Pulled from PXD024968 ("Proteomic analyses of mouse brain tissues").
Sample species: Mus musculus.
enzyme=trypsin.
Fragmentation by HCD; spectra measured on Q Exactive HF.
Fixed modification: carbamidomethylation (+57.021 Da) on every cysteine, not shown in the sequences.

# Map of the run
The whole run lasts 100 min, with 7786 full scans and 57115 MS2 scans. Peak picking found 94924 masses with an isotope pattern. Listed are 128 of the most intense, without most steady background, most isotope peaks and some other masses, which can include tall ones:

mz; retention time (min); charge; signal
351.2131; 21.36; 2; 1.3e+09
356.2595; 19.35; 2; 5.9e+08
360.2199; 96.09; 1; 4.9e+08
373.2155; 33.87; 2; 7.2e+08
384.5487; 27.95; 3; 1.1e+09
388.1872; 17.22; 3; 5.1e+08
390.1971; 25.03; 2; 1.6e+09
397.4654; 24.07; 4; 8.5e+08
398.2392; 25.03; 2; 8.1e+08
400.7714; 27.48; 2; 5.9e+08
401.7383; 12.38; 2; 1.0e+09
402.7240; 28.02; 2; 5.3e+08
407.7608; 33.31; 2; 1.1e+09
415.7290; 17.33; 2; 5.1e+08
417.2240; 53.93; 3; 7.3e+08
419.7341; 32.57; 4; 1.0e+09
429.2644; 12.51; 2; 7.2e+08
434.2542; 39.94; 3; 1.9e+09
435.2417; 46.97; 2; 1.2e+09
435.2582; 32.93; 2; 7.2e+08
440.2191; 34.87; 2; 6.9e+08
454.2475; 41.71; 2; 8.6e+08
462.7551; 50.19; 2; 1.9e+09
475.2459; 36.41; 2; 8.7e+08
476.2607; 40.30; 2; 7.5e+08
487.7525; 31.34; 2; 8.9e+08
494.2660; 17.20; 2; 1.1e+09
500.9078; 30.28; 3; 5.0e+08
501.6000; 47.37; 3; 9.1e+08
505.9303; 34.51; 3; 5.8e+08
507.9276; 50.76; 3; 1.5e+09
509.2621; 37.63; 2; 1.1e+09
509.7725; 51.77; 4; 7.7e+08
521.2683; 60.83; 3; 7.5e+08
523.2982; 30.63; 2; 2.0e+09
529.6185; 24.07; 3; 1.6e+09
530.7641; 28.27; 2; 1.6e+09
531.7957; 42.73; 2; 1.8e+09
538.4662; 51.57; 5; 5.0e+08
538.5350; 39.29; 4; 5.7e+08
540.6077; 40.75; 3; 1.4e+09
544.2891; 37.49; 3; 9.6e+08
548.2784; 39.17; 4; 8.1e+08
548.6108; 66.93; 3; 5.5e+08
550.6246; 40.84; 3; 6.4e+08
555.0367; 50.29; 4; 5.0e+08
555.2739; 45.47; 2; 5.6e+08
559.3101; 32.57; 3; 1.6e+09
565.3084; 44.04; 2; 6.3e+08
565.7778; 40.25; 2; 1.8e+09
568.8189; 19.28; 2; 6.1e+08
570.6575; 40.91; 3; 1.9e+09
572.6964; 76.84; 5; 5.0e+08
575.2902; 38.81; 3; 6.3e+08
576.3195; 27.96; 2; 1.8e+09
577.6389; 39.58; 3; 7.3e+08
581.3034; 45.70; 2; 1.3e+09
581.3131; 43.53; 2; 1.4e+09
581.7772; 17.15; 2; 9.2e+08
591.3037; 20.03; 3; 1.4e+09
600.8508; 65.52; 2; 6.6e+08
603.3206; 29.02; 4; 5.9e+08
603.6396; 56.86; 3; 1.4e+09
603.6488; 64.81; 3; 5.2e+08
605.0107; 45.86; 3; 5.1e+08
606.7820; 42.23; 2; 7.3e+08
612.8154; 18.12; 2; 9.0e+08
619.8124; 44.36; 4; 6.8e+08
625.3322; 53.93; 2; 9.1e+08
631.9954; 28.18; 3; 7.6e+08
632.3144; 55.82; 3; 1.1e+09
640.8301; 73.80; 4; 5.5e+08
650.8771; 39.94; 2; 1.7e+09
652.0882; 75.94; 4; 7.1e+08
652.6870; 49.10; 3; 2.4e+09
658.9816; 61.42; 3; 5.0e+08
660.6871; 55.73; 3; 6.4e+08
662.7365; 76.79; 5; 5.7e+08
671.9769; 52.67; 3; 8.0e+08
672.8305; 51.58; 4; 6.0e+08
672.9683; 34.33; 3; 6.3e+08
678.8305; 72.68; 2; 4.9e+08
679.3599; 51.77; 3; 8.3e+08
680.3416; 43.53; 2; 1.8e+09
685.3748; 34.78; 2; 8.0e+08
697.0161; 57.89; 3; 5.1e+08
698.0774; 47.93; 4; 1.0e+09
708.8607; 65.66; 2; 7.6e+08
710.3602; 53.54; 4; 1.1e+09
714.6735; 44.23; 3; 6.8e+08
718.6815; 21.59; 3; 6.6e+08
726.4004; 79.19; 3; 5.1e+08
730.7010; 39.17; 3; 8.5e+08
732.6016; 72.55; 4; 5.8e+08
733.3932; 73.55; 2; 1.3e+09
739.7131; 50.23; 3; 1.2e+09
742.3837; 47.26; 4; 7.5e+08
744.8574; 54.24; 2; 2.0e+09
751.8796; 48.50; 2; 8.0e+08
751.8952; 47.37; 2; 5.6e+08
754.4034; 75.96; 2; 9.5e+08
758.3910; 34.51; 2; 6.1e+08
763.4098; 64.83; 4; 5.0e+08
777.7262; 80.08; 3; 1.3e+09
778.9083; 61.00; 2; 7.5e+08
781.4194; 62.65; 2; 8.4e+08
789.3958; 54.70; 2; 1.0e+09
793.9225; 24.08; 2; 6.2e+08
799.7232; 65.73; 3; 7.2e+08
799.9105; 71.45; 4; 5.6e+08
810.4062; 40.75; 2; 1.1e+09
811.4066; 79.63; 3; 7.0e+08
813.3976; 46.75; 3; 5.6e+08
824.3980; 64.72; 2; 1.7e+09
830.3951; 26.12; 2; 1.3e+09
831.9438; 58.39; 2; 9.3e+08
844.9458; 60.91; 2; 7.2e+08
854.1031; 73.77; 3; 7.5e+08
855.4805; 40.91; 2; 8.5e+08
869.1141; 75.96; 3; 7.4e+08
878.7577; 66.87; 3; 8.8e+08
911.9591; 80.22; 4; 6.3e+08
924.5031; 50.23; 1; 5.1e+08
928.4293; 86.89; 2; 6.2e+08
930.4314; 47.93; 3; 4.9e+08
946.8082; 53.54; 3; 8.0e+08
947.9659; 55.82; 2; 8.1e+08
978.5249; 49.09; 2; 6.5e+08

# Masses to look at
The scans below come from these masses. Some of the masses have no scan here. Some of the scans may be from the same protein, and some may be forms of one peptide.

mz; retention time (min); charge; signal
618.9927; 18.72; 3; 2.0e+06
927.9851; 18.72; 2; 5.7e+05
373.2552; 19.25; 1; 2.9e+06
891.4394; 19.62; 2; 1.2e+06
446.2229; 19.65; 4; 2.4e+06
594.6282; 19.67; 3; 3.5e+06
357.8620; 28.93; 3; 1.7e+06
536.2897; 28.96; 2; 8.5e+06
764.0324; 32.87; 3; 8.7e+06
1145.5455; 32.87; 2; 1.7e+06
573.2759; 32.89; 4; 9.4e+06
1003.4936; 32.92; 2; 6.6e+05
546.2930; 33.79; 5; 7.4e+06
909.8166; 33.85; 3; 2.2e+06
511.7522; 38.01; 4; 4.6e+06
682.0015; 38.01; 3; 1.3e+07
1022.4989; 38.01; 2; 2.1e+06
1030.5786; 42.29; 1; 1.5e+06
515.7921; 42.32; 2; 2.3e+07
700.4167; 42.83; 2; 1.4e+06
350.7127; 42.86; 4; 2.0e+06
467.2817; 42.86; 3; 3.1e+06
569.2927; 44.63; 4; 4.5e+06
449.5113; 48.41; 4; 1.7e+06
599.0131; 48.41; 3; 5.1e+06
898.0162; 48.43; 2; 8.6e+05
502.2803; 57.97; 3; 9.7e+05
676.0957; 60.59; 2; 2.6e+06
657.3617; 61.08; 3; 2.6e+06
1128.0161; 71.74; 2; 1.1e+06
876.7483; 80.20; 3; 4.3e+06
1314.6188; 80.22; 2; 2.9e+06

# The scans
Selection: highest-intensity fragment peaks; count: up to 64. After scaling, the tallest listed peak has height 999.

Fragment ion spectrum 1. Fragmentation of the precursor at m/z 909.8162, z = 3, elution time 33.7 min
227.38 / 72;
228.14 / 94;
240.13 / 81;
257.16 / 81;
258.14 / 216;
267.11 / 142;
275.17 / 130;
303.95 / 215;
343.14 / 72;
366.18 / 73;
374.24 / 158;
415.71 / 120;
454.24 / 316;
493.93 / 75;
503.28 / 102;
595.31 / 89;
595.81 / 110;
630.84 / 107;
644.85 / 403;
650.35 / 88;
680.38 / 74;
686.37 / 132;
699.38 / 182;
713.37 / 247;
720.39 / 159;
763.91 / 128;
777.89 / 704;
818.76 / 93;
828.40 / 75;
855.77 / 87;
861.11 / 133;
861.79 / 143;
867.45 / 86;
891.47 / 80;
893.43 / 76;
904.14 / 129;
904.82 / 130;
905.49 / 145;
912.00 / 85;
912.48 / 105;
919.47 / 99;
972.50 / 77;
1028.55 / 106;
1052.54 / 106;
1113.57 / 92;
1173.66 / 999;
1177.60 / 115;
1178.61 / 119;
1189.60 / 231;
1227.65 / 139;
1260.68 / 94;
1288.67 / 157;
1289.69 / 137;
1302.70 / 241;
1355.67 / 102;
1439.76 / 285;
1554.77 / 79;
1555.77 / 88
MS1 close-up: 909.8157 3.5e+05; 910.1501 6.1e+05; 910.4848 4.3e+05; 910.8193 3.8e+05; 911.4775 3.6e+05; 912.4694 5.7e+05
Hits:
#1 RAPEPKPEFHVHEPGKLQFEVQK (prob. 99%)
Source protein: Titin (Ttn, A2ASS6)
Peak assignments:
ion	m/z
b2	228.14
y2-H2O	257.16
y2-NH3	258.14
HE internal	267.11
y2	275.17
VHE internal	366.18
y3	374.24
b4	454.24
y4	503.28
b10++	595.31
b10++ isotope	595.81
b11++	644.85
y5	650.35
b12++	713.37
y12++	720.39
b13++	777.89
precursor-NH3+++	904.14
b8	905.49
y15++	912.00
b9	1052.54
y10	1173.66
b20++	1177.60
b10	1189.60
a11	1260.68
b11	1288.67
y11	1302.70
y12	1439.76
b13	1554.77
b13 isotope	1555.77

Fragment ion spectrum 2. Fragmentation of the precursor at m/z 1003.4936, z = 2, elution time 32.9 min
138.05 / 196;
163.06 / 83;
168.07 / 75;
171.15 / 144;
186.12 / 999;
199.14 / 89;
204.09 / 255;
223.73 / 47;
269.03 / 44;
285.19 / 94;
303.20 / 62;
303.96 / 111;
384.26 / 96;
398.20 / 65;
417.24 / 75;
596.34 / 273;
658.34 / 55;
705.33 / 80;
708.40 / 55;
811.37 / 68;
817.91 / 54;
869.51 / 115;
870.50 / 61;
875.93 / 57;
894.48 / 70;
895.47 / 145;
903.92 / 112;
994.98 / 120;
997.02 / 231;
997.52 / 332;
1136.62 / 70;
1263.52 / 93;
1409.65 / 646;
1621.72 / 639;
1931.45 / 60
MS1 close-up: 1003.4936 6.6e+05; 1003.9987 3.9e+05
Hits:
#1 VVGKPDPECEWYKNGVK with an M+1 precursor (prob. 90%)
Source protein: Titin (Ttn, A2ASS6)
Peak assignments:
ion	m/z
a2	171.15
GK internal	186.12
b2	199.14
y3-H2O	285.19
y3	303.20
b4	384.26
GKPD internal	398.20
y4	417.24
b6	596.34
y11++	705.33
y6	708.40
y13++	811.37
y7	894.48
y15++	903.92
y11	1409.65
y13	1621.72

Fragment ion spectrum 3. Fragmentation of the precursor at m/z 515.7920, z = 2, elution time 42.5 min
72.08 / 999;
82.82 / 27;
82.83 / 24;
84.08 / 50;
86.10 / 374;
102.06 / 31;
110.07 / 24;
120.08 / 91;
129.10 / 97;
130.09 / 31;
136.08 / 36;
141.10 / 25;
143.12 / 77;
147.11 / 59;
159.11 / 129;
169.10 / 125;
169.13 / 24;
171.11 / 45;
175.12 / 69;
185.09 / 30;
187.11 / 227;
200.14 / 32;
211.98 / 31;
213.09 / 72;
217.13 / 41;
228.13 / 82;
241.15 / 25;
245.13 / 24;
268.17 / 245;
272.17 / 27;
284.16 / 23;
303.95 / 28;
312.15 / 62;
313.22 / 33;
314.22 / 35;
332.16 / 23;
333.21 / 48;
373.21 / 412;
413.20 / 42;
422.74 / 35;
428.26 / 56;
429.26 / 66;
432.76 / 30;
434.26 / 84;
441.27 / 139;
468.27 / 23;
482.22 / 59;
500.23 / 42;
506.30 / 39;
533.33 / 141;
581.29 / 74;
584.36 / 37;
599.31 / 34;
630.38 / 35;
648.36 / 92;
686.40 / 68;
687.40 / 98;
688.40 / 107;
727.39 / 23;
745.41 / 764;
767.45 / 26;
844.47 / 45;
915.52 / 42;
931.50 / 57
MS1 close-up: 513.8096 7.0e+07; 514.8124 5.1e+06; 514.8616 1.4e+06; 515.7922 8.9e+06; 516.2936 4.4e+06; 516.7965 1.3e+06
Hits:
#1 VSVPDVTSVK (prob. 99%)
Source protein: Titin (Ttn, A2ASS6)
Peak assignments:
ion	m/z
imm V	72.08
imm K-NH3	84.08
y1-H2O	129.10
y1-NH3	130.09
y1	147.11
a2	159.11
b2-H2O	169.10
PD-CO internal	185.09
b2	187.11
PD internal	213.09
b3-H2O	268.17
SVP internal	284.16
VPD internal	312.15
y3	333.21
y7++	373.21
PDVT internal	413.20
y8++	422.74
y4	434.26
PDVTS internal	500.23
y5	533.33
PDVTSV internal	599.31
y6	648.36
y7-H2O	727.39
y7	745.41
y8	844.47
y9	931.50

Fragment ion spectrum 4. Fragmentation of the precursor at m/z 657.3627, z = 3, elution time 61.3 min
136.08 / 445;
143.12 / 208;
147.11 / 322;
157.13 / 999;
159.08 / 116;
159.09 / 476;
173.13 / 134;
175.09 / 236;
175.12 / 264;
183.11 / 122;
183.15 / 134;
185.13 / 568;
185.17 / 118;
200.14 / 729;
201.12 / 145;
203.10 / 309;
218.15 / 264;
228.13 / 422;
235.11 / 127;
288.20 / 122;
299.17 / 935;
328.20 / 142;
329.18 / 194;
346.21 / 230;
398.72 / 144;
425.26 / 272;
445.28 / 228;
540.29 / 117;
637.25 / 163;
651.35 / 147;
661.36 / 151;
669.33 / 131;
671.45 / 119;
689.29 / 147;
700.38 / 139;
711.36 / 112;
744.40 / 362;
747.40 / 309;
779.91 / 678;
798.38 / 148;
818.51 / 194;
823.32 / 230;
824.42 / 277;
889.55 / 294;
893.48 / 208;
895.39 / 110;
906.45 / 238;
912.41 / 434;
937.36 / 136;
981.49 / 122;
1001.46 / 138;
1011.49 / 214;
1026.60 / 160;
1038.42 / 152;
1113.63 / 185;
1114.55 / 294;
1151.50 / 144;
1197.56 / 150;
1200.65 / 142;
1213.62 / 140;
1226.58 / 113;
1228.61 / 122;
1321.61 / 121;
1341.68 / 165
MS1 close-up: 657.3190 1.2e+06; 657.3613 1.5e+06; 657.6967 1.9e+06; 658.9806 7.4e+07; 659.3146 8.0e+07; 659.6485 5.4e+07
Hits:
#1 AINIAGETSSHAFLLVQAK (prob. 99%)
Source protein: Titin (Ttn, A2ASS6)
Peak assignments:
ion	m/z
y1	147.11
a2	157.13
b2	185.13
y2-H2O	200.14
y2-NH3	201.12
y2	218.15
IN internal	228.13
b3	299.17
y3-H2O	328.20
y3-NH3	329.18
y3	346.21
y4	445.28
y6	671.45
y14++	744.40
y15++	779.91
y7	818.51
y8	889.55
y17++	893.48
y9	1026.60
y10	1113.63

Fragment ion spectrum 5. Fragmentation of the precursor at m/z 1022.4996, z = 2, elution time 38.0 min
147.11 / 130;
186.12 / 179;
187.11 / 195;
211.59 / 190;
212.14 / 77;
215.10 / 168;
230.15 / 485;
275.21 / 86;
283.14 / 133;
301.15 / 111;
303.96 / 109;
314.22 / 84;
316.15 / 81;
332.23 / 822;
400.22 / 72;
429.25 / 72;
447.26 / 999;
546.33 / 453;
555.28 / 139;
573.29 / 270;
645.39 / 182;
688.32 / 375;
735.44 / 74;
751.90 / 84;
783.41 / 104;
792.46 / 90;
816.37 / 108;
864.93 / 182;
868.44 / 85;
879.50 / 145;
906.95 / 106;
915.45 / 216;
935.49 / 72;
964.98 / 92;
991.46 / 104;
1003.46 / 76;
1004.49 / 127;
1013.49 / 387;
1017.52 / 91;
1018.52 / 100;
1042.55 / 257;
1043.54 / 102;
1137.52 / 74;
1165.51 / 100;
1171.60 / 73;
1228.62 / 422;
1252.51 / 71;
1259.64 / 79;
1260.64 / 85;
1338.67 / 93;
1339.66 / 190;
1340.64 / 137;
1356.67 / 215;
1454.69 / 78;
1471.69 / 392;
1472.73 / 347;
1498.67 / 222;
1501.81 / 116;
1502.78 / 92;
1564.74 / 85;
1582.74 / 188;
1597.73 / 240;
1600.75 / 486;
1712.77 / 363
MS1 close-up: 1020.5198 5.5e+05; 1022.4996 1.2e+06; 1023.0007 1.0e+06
Hits:
#1 DVTKEDQGEYSFVVDGKK (prob. 99%)
Source protein: Titin (Ttn, A2ASS6)
Peak assignments:
ion	m/z
y1	147.11
GK internal	186.12
a2	187.11
TK-H2O internal	212.14
b2	215.10
TK internal	230.15
y2	275.21
DGK internal	301.15
y3-H2O	314.22
b3	316.15
y3	332.23
VDGK internal	400.22
y4-H2O	429.25
y4	447.26
y5	546.33
b5-H2O	555.28
b5	573.29
y6	645.39
b6	688.32
y7	792.46
b7	816.37
y15++	864.93
y8	879.50
y16-NH3++	906.95
y16++	915.45
y17++	964.98
precursor-H2O++	1013.49
y9	1042.55
b10	1165.51
y10	1171.60
y11	1228.62
b11	1252.51
y12-H2O	1338.67
y12-NH3	1339.66
y12	1356.67
y13-NH3	1454.69
y13	1471.69
b13	1498.67
y14-H2O	1582.74
b14	1597.73
y14	1600.75
b15	1712.77

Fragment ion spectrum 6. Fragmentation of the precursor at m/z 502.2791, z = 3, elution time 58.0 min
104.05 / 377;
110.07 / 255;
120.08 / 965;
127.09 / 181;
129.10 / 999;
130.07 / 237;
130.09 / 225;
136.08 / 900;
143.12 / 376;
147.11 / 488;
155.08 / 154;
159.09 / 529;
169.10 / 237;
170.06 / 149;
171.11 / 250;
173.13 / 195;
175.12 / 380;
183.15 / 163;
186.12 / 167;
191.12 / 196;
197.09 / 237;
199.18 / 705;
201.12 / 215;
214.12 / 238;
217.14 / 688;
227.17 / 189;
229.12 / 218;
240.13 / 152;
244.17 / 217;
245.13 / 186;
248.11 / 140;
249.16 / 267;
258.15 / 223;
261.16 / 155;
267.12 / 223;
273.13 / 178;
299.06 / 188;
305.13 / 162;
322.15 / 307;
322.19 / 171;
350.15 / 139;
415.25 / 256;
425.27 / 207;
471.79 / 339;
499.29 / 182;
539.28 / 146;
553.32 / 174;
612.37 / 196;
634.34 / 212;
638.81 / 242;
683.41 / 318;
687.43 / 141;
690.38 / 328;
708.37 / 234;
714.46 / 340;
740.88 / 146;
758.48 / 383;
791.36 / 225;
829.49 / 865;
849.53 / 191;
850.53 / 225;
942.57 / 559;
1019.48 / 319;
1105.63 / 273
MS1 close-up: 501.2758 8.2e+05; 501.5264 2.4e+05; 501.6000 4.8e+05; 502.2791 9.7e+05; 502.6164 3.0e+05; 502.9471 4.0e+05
Hits:
#1 VNWYLN[Deamidated]GQLIRK (prob. 99%)
Source protein: Titin (Ttn, A2ASS6)
Peak assignments:
ion	m/z
y1-H2O	129.10
y1-NH3	130.09
imm Y	136.08
y1	147.11
imm W	159.09
a2	186.12
b2-NH3	197.09
b2	214.12
y7++	415.25
y8++	471.79
y9++	553.32
y6	714.46
y7	829.49
y8	942.57
y9	1105.63

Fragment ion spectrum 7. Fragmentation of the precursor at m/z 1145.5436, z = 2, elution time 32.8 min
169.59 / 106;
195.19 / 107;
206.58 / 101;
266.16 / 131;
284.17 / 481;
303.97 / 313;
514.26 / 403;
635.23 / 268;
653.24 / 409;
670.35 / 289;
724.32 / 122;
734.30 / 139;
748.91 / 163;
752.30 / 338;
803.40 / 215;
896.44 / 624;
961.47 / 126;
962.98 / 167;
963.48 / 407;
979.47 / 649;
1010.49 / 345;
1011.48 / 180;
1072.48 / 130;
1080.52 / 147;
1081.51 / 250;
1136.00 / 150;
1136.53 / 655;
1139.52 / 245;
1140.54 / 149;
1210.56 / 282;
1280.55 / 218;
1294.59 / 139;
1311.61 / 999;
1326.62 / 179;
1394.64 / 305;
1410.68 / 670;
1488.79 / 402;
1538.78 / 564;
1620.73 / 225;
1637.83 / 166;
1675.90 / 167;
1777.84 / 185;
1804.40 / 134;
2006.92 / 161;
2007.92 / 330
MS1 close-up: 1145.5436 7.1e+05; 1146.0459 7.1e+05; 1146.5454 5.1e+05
Hits:
#1 SYDTGEVKVTAENPEGVTEHK (prob. 99%)
Source protein: Titin (Ttn, A2ASS6)
Peak assignments:
ion	m/z
y2-H2O	266.16
y2	284.17
y4	514.26
b6-H2O	635.23
b6	653.24
y6	670.35
b7-H2O	734.30
b7	752.30
y8	896.44
b9-H2O	961.47
y18++	962.98
b9	979.47
y9	1010.49
y19-H2O++	1011.48
b20++	1072.48
b10	1080.52
precursor-H2O++	1136.53
y10	1139.52
y11	1210.56
y12-NH3	1294.59
y12	1311.61
b13	1394.64
y13	1410.68
y14	1538.78
b15	1620.73
y15	1637.83
b19	2006.92
b19 isotope	2007.92

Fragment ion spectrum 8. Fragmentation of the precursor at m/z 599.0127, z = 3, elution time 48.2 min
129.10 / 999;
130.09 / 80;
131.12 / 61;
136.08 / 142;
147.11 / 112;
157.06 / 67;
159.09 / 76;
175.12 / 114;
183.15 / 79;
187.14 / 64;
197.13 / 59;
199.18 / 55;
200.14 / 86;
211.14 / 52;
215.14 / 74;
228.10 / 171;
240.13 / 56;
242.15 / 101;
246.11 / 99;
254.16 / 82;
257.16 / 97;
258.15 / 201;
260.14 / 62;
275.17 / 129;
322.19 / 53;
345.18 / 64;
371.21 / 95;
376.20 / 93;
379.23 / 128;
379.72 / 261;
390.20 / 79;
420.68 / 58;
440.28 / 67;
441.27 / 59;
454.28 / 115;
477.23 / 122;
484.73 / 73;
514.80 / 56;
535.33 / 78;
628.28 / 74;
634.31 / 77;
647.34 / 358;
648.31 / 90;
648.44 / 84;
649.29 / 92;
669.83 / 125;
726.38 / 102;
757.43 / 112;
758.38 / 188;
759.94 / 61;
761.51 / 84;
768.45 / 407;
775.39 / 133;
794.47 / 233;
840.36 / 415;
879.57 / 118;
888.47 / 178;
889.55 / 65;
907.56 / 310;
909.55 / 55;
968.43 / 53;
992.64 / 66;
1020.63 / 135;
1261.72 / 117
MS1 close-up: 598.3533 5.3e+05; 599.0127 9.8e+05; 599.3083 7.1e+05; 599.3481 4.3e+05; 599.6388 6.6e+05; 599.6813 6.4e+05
Hits:
#1 MKPRPIAILQGLSDQK (prob. 99%)
Source protein: Titin (Ttn, A2ASS6)
Peak assignments:
ion	m/z
y1-H2O	129.10
y1-NH3	130.09
y1	147.11
y2-H2O	257.16
y2-NH3	258.15
b2	260.14
y2	275.17
y3	390.20
b8++	454.28
y4	477.23
PRPIA internal	535.33
y6	647.34
y14-NH3++	759.94
y14++	768.45
y7	775.39
b7	794.47
y8	888.47
b8	907.56
a9	992.64
b9	1020.63
Probably co-isolated: SSAVLAWLKPDHDGGSR [z=3] - y1 175.12, b3 246.11, b4 345.18, y4 376.20, y6 628.28, y8 840.36

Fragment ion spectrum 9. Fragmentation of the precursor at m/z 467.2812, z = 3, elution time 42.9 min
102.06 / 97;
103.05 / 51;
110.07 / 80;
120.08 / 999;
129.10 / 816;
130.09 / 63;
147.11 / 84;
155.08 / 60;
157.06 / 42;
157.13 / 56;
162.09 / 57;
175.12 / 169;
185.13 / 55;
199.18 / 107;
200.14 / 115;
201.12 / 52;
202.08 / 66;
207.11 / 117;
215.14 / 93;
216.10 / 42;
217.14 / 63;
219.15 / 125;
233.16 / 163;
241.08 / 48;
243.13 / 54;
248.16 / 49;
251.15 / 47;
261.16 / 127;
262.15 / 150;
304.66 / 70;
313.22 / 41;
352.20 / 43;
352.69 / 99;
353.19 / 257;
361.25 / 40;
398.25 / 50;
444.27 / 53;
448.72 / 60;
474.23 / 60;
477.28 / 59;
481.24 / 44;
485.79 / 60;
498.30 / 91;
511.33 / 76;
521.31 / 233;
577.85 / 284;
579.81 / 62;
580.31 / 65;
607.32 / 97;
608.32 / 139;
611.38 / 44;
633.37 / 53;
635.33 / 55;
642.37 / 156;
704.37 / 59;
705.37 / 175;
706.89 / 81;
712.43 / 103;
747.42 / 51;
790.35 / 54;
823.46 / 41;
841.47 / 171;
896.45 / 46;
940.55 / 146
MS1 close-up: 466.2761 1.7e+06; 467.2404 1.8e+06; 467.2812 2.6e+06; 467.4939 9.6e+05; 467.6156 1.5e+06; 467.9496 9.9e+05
Hits:
#1 AKLFVETLHITK (prob. 99%)
Source protein: Titin (Ttn, A2ASS6)
Peak assignments:
ion	m/z
imm E	102.06
imm H	110.07
imm F	120.08
y1-H2O	129.10
y1-NH3	130.09
y1	147.11
b2	200.14
y2	248.16
b3	313.22
TLH internal	352.20
y3	361.25
ETLH internal	481.24
y4	498.30
y5	611.38
y6	712.43
y7-H2O	823.46
y7	841.47
y8	940.55

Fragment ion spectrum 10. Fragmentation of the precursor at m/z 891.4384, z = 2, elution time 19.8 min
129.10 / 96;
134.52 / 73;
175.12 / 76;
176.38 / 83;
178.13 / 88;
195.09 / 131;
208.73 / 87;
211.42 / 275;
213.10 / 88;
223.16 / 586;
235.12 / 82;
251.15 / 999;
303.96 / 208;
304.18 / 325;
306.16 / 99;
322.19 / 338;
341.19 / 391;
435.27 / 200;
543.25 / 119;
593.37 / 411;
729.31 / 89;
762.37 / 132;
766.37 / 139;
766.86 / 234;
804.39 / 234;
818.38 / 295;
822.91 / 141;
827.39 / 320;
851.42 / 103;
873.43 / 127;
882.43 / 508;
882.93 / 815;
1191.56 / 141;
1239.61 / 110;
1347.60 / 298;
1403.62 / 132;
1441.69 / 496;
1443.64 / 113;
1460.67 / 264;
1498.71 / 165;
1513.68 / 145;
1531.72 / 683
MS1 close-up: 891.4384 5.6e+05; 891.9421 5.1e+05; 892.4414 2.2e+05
Hits:
#1 HLALSNNFRGESDGHK (prob. 99%)
Source protein: Titin (Ttn, A2ASS6)
Peak assignments:
ion	m/z
y1-H2O	129.10
GH internal	195.09
a2	223.16
b2	251.15
b3-H2O	304.18
b3	322.19
y3	341.19
b4	435.27
y5	543.25
y7	729.31
y14++	766.37
y14++ isotope	766.86
b15++	818.38
y15++	822.91
precursor-H2O++	882.43
precursor-NH3++	882.93
b11	1239.61
y12	1347.60
b13	1441.69
y13-NH3	1443.64
y13	1460.67
b14	1498.71
y14-H2O	1513.68
y14	1531.72

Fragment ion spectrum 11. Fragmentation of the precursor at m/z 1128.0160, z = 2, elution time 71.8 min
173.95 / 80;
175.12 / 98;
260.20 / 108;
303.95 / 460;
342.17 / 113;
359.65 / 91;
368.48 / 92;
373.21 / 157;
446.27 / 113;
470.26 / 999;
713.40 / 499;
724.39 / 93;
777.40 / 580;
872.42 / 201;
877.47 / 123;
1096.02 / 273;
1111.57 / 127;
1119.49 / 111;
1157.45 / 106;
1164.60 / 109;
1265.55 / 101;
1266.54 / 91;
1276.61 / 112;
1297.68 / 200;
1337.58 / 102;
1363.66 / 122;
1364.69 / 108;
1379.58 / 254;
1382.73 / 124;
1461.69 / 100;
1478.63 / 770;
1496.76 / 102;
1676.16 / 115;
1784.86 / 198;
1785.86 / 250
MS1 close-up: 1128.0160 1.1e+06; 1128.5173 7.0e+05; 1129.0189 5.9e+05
Hits:
#1 AASFECEVSHFNVPSM[Oxidation]WLK (prob. 60%)
Source protein: Titin (Ttn, A2ASS6), if the peptide is right
Peak assignments:
ion	m/z
y2	260.20
y3	446.27
y6-CH4SO	713.40
y6	777.40
precursor-CH4SO++	1096.02
precursor-NH3++	1119.49
b12	1379.58
b13	1478.63

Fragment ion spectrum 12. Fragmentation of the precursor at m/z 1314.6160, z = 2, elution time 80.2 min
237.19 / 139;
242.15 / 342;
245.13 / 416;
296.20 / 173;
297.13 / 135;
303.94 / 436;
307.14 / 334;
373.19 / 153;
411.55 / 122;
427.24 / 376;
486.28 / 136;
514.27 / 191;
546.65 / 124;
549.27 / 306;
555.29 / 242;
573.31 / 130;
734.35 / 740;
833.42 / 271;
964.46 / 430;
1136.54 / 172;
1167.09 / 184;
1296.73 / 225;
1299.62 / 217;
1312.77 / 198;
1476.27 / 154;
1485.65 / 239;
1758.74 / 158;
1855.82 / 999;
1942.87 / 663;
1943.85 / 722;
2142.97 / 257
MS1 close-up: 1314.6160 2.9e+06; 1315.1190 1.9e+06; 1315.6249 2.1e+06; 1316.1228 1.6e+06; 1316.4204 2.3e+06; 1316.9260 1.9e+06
Hits:
#1 LMLQSISPSDAGEYTAMVGQLECK (prob. 99%)
Source protein: Titin (Ttn, A2ASS6)
Peak assignments:
ion	m/z
LQ internal	242.15
b2	245.13
y2	307.14
b4	486.28
y4	549.27
b5-H2O	555.29
b5	573.31
y6	734.35
y7	833.42
y8	964.46
y10	1136.54
y11	1299.62
y13	1485.65
y16	1758.74
y17	1855.82
y18	1942.87
y20	2142.97

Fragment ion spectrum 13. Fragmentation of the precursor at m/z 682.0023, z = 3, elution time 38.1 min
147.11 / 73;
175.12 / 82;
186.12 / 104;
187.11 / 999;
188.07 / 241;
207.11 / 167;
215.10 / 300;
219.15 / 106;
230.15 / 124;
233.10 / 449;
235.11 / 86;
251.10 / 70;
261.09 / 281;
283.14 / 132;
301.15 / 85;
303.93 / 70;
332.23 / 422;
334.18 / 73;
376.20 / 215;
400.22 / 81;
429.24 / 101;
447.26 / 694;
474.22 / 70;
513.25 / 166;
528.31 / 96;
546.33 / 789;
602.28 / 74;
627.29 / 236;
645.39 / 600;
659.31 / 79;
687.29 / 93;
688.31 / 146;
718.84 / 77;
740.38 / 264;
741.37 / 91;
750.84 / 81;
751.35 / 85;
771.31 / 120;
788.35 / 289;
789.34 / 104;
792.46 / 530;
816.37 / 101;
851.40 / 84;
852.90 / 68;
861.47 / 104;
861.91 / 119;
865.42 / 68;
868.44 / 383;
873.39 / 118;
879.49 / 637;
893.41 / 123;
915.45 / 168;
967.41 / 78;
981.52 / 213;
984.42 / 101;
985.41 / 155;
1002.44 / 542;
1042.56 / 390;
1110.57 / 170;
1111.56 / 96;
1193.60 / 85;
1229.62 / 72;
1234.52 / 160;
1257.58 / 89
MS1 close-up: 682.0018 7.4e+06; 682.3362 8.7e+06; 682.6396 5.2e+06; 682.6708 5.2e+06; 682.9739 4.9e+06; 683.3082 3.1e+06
Same neutral mass as scan 5, at another charge and at about the same time. The peaks in common include that scan's y3, y4, y5, y6, y7, y8, y9 and y16++.
Hits:
#1 DVTKEDQGEYSFVVDGKK (prob. 99%)
Source protein: Titin (Ttn, A2ASS6)
Peak assignments:
ion	m/z
y1	147.11
GK internal	186.12
a2	187.11
SF-CO internal	207.11
b2	215.10
TK internal	230.15
SF internal	235.11
YS internal	251.10
DGK internal	301.15
y3	332.23
SFV internal	334.18
VDGK internal	400.22
y4-H2O	429.24
y4	447.26
TKED internal	474.22
y5-H2O	528.31
y5	546.33
y6	645.39
b6	688.31
y7	792.46
b7	816.37
b8	873.39
y8	879.49
y16++	915.45
b9-H2O	984.42
b9-NH3	985.41
b9	1002.44
y9	1042.56
b11-H2O	1234.52
Probably co-isolated: MEGDLNEM[Oxidation]EIQLNHSNR [z=3] - y1 175.12, b2 261.09, y3 376.20, y4 513.25, y5 627.29, y6 740.38, y7 868.44, y8 981.52, y9 1110.57

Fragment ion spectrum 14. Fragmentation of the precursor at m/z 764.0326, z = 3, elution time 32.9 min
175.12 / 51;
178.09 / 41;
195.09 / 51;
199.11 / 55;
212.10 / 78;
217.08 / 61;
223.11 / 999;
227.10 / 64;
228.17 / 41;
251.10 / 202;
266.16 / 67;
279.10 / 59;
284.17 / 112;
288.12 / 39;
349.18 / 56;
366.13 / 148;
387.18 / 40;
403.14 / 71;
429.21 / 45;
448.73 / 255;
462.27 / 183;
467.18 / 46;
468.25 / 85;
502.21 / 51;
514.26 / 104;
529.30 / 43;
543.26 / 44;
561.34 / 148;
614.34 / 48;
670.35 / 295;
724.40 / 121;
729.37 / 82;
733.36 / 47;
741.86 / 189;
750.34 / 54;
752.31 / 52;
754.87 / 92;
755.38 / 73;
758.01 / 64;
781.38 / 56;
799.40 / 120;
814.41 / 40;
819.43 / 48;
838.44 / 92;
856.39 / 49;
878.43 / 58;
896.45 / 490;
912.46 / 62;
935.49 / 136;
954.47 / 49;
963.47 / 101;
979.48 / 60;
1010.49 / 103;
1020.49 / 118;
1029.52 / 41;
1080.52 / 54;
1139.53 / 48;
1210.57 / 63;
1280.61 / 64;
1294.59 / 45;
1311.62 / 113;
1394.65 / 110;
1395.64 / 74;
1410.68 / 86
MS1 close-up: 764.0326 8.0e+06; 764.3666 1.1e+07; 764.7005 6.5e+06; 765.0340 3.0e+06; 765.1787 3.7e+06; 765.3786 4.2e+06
The same neutral mass as scan 7, in a different charge state and at about the same time. The peaks in common include that scan's y4, y6, y8, y9, y10, y11, y12 and y13.
Hits:
#1 SYDTGEVKVTAENPEGVTEHK (prob. 99%)
Source protein: Titin (Ttn, A2ASS6)
Peak assignments:
ion	m/z
PE-CO internal	199.11
NP internal	212.10
DT internal	217.08
a2	223.11
PE internal	227.10
VK internal	228.17
b2	251.10
y2-H2O	266.16
YD internal	279.10
y2	284.17
TGE internal	288.12
b3	366.13
DTGE internal	403.14
y8++	448.73
b4	467.18
y4	514.26
y6	670.35
b7	752.31
y7-H2O	781.38
y7	799.40
y15++	819.43
y8-H2O	878.43
y8	896.45
y17++	912.46
y18-NH3++	954.47
b9	979.48
y9	1010.49
y19++	1020.49
b10	1080.52
y10	1139.53
y11	1210.57
b12	1280.61
y12-NH3	1294.59
y12	1311.62
b13	1394.65
y13	1410.68

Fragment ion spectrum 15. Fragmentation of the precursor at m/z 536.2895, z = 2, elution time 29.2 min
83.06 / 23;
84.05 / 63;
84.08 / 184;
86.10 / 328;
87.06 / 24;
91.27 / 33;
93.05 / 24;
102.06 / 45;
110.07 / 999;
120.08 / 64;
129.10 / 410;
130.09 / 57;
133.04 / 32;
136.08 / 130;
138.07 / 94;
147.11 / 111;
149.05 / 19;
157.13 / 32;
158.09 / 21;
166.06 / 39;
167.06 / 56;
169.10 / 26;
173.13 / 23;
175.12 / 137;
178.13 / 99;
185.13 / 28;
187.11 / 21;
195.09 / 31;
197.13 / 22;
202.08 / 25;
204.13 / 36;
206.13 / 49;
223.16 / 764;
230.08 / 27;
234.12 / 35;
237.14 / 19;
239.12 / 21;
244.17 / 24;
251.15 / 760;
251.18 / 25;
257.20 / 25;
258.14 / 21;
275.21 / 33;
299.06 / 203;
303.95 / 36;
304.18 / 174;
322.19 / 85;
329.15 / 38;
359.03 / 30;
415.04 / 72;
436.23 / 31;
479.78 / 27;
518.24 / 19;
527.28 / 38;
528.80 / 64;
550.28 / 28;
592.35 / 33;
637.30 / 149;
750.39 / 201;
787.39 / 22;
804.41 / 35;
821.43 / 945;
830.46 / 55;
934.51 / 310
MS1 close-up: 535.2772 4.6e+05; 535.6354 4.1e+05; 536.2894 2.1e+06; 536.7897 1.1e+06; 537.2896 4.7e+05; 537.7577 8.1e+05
Against scan 10, the neutral mass is about 710.30 Da lighter. Shared peaks include scan 10's b2 and b3. Shifted by that mass: that scan's y12 to 637.30 (y5 here), y14 to 821.43 (y7 here).
Hits:
#1 HLALSNNFR (prob. 99%)
Source protein: Titin (Ttn, A2ASS6)
Peak assignments:
ion	m/z
imm L/I	86.10
imm N	87.06
imm H	110.07
imm F	120.08
LA-CO internal	157.13
y1-NH3	158.09
y1	175.12
LA internal	185.13
SN internal	202.08
a2	223.16
b2	251.15
b3-H2O	304.18
b3	322.19
y3	436.23
precursor-H2O++	527.28
y4	550.28
y5	637.30
b7	750.39
y7-NH3	804.41
y7	821.43
y8	934.51

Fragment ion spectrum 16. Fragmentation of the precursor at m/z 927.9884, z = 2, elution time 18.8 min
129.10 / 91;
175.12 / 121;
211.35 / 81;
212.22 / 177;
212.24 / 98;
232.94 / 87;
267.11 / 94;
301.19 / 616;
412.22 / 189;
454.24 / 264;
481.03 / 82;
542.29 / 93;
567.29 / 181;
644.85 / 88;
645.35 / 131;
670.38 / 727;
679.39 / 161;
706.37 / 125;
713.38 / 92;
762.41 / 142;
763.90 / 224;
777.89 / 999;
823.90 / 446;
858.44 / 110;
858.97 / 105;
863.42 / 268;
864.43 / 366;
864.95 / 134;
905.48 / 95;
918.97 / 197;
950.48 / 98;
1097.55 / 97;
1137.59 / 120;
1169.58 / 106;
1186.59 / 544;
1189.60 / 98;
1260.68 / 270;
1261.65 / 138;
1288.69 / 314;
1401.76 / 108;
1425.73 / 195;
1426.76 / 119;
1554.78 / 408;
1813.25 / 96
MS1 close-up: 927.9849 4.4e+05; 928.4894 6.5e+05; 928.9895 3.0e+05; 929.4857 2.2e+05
Compared with scan 1, this peptide measures about 872.46 Da lighter. The peaks in common include scan 1's b4, b8, b10, b11, b11++, b12++, b13 and b13++. Moved by the same mass: scan 1's y10 to 301.19 (y3 here), y12 to 567.29 (y5 here).
Hits:
#1 RAPEPKPEFHVHEPGK (prob. 90%)
Source protein: Titin (Ttn, A2ASS6)
Peak assignments:
ion	m/z
y1-H2O	129.10
HE internal	267.11
y3	301.19
y4-H2O	412.22
b4	454.24
y5	567.29
b11++	644.85
b11++ isotope	645.35
b6	679.39
b12++	713.38
b13++	777.89
b8	905.48
precursor-H2O++	918.97
y8	950.48
b10	1189.60
a11	1260.68
b11	1288.69
b12	1425.73
b13	1554.78

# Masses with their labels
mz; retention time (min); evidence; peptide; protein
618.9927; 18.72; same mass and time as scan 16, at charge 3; RAPEPKPEFHVHEPGK; Ttn
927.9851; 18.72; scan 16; RAPEPKPEFHVHEPGK; Ttn
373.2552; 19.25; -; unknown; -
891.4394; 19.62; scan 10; HLALSNNFRGESDGHK; Ttn
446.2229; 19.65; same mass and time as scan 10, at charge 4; HLALSNNFRGESDGHK; Ttn
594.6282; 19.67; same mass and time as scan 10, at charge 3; HLALSNNFRGESDGHK; Ttn
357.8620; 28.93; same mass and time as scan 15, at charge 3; HLALSNNFR; Ttn
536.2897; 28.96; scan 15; HLALSNNFR; Ttn
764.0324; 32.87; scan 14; SYDTGEVKVTAENPEGVTEHK; Ttn
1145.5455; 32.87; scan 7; SYDTGEVKVTAENPEGVTEHK; Ttn
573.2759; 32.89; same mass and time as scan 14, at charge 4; SYDTGEVKVTAENPEGVTEHK; Ttn
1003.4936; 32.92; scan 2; VVGKPDPECEWYKNGVK with an M+1 precursor; Ttn
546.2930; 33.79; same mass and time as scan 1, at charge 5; RAPEPKPEFHVHEPGKLQFEVQK; Ttn
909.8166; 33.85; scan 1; RAPEPKPEFHVHEPGKLQFEVQK; Ttn
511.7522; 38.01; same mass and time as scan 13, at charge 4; DVTKEDQGEYSFVVDGKK; Ttn
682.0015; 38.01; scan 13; DVTKEDQGEYSFVVDGKK; Ttn
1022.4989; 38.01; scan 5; DVTKEDQGEYSFVVDGKK; Ttn
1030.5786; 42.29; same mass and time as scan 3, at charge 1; VSVPDVTSVK; Ttn
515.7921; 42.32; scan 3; VSVPDVTSVK; Ttn
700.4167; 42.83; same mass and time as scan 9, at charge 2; AKLFVETLHITK; Ttn
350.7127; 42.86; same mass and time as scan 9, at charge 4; AKLFVETLHITK; Ttn
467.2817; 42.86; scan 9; AKLFVETLHITK; Ttn
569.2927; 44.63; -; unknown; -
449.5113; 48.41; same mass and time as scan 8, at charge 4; MKPRPIAILQGLSDQK; Ttn
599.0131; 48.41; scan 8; MKPRPIAILQGLSDQK; Ttn
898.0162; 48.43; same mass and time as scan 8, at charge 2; MKPRPIAILQGLSDQK; Ttn
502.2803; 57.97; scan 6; VNWYLN[Deamidated]GQLIRK; Ttn
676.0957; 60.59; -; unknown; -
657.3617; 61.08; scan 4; AINIAGETSSHAFLLVQAK; Ttn
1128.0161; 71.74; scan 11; AASFECEVSHFNVPSM[Oxidation]WLK (uncertain); Ttn, if the peptide is right
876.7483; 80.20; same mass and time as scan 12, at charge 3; LMLQSISPSDAGEYTAMVGQLECK; Ttn
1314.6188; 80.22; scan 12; LMLQSISPSDAGEYTAMVGQLECK; Ttn

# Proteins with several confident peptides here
- Scans 1, 2, 3, 4, 5, 6, 7, 8, 9, 10, 12, 13, 14, 15 and 16: 13 peptides of Titin (Ttn, A2ASS6). These scans cover residues 1878-1889, 1910-1930, 1947-1969, 2107-2123, 2159-2177, 2333-2350, 2357-2372, 2474-2483, 2664-2679 and 2857-2892 of its 35213 residues. Scan 11 may belong here too.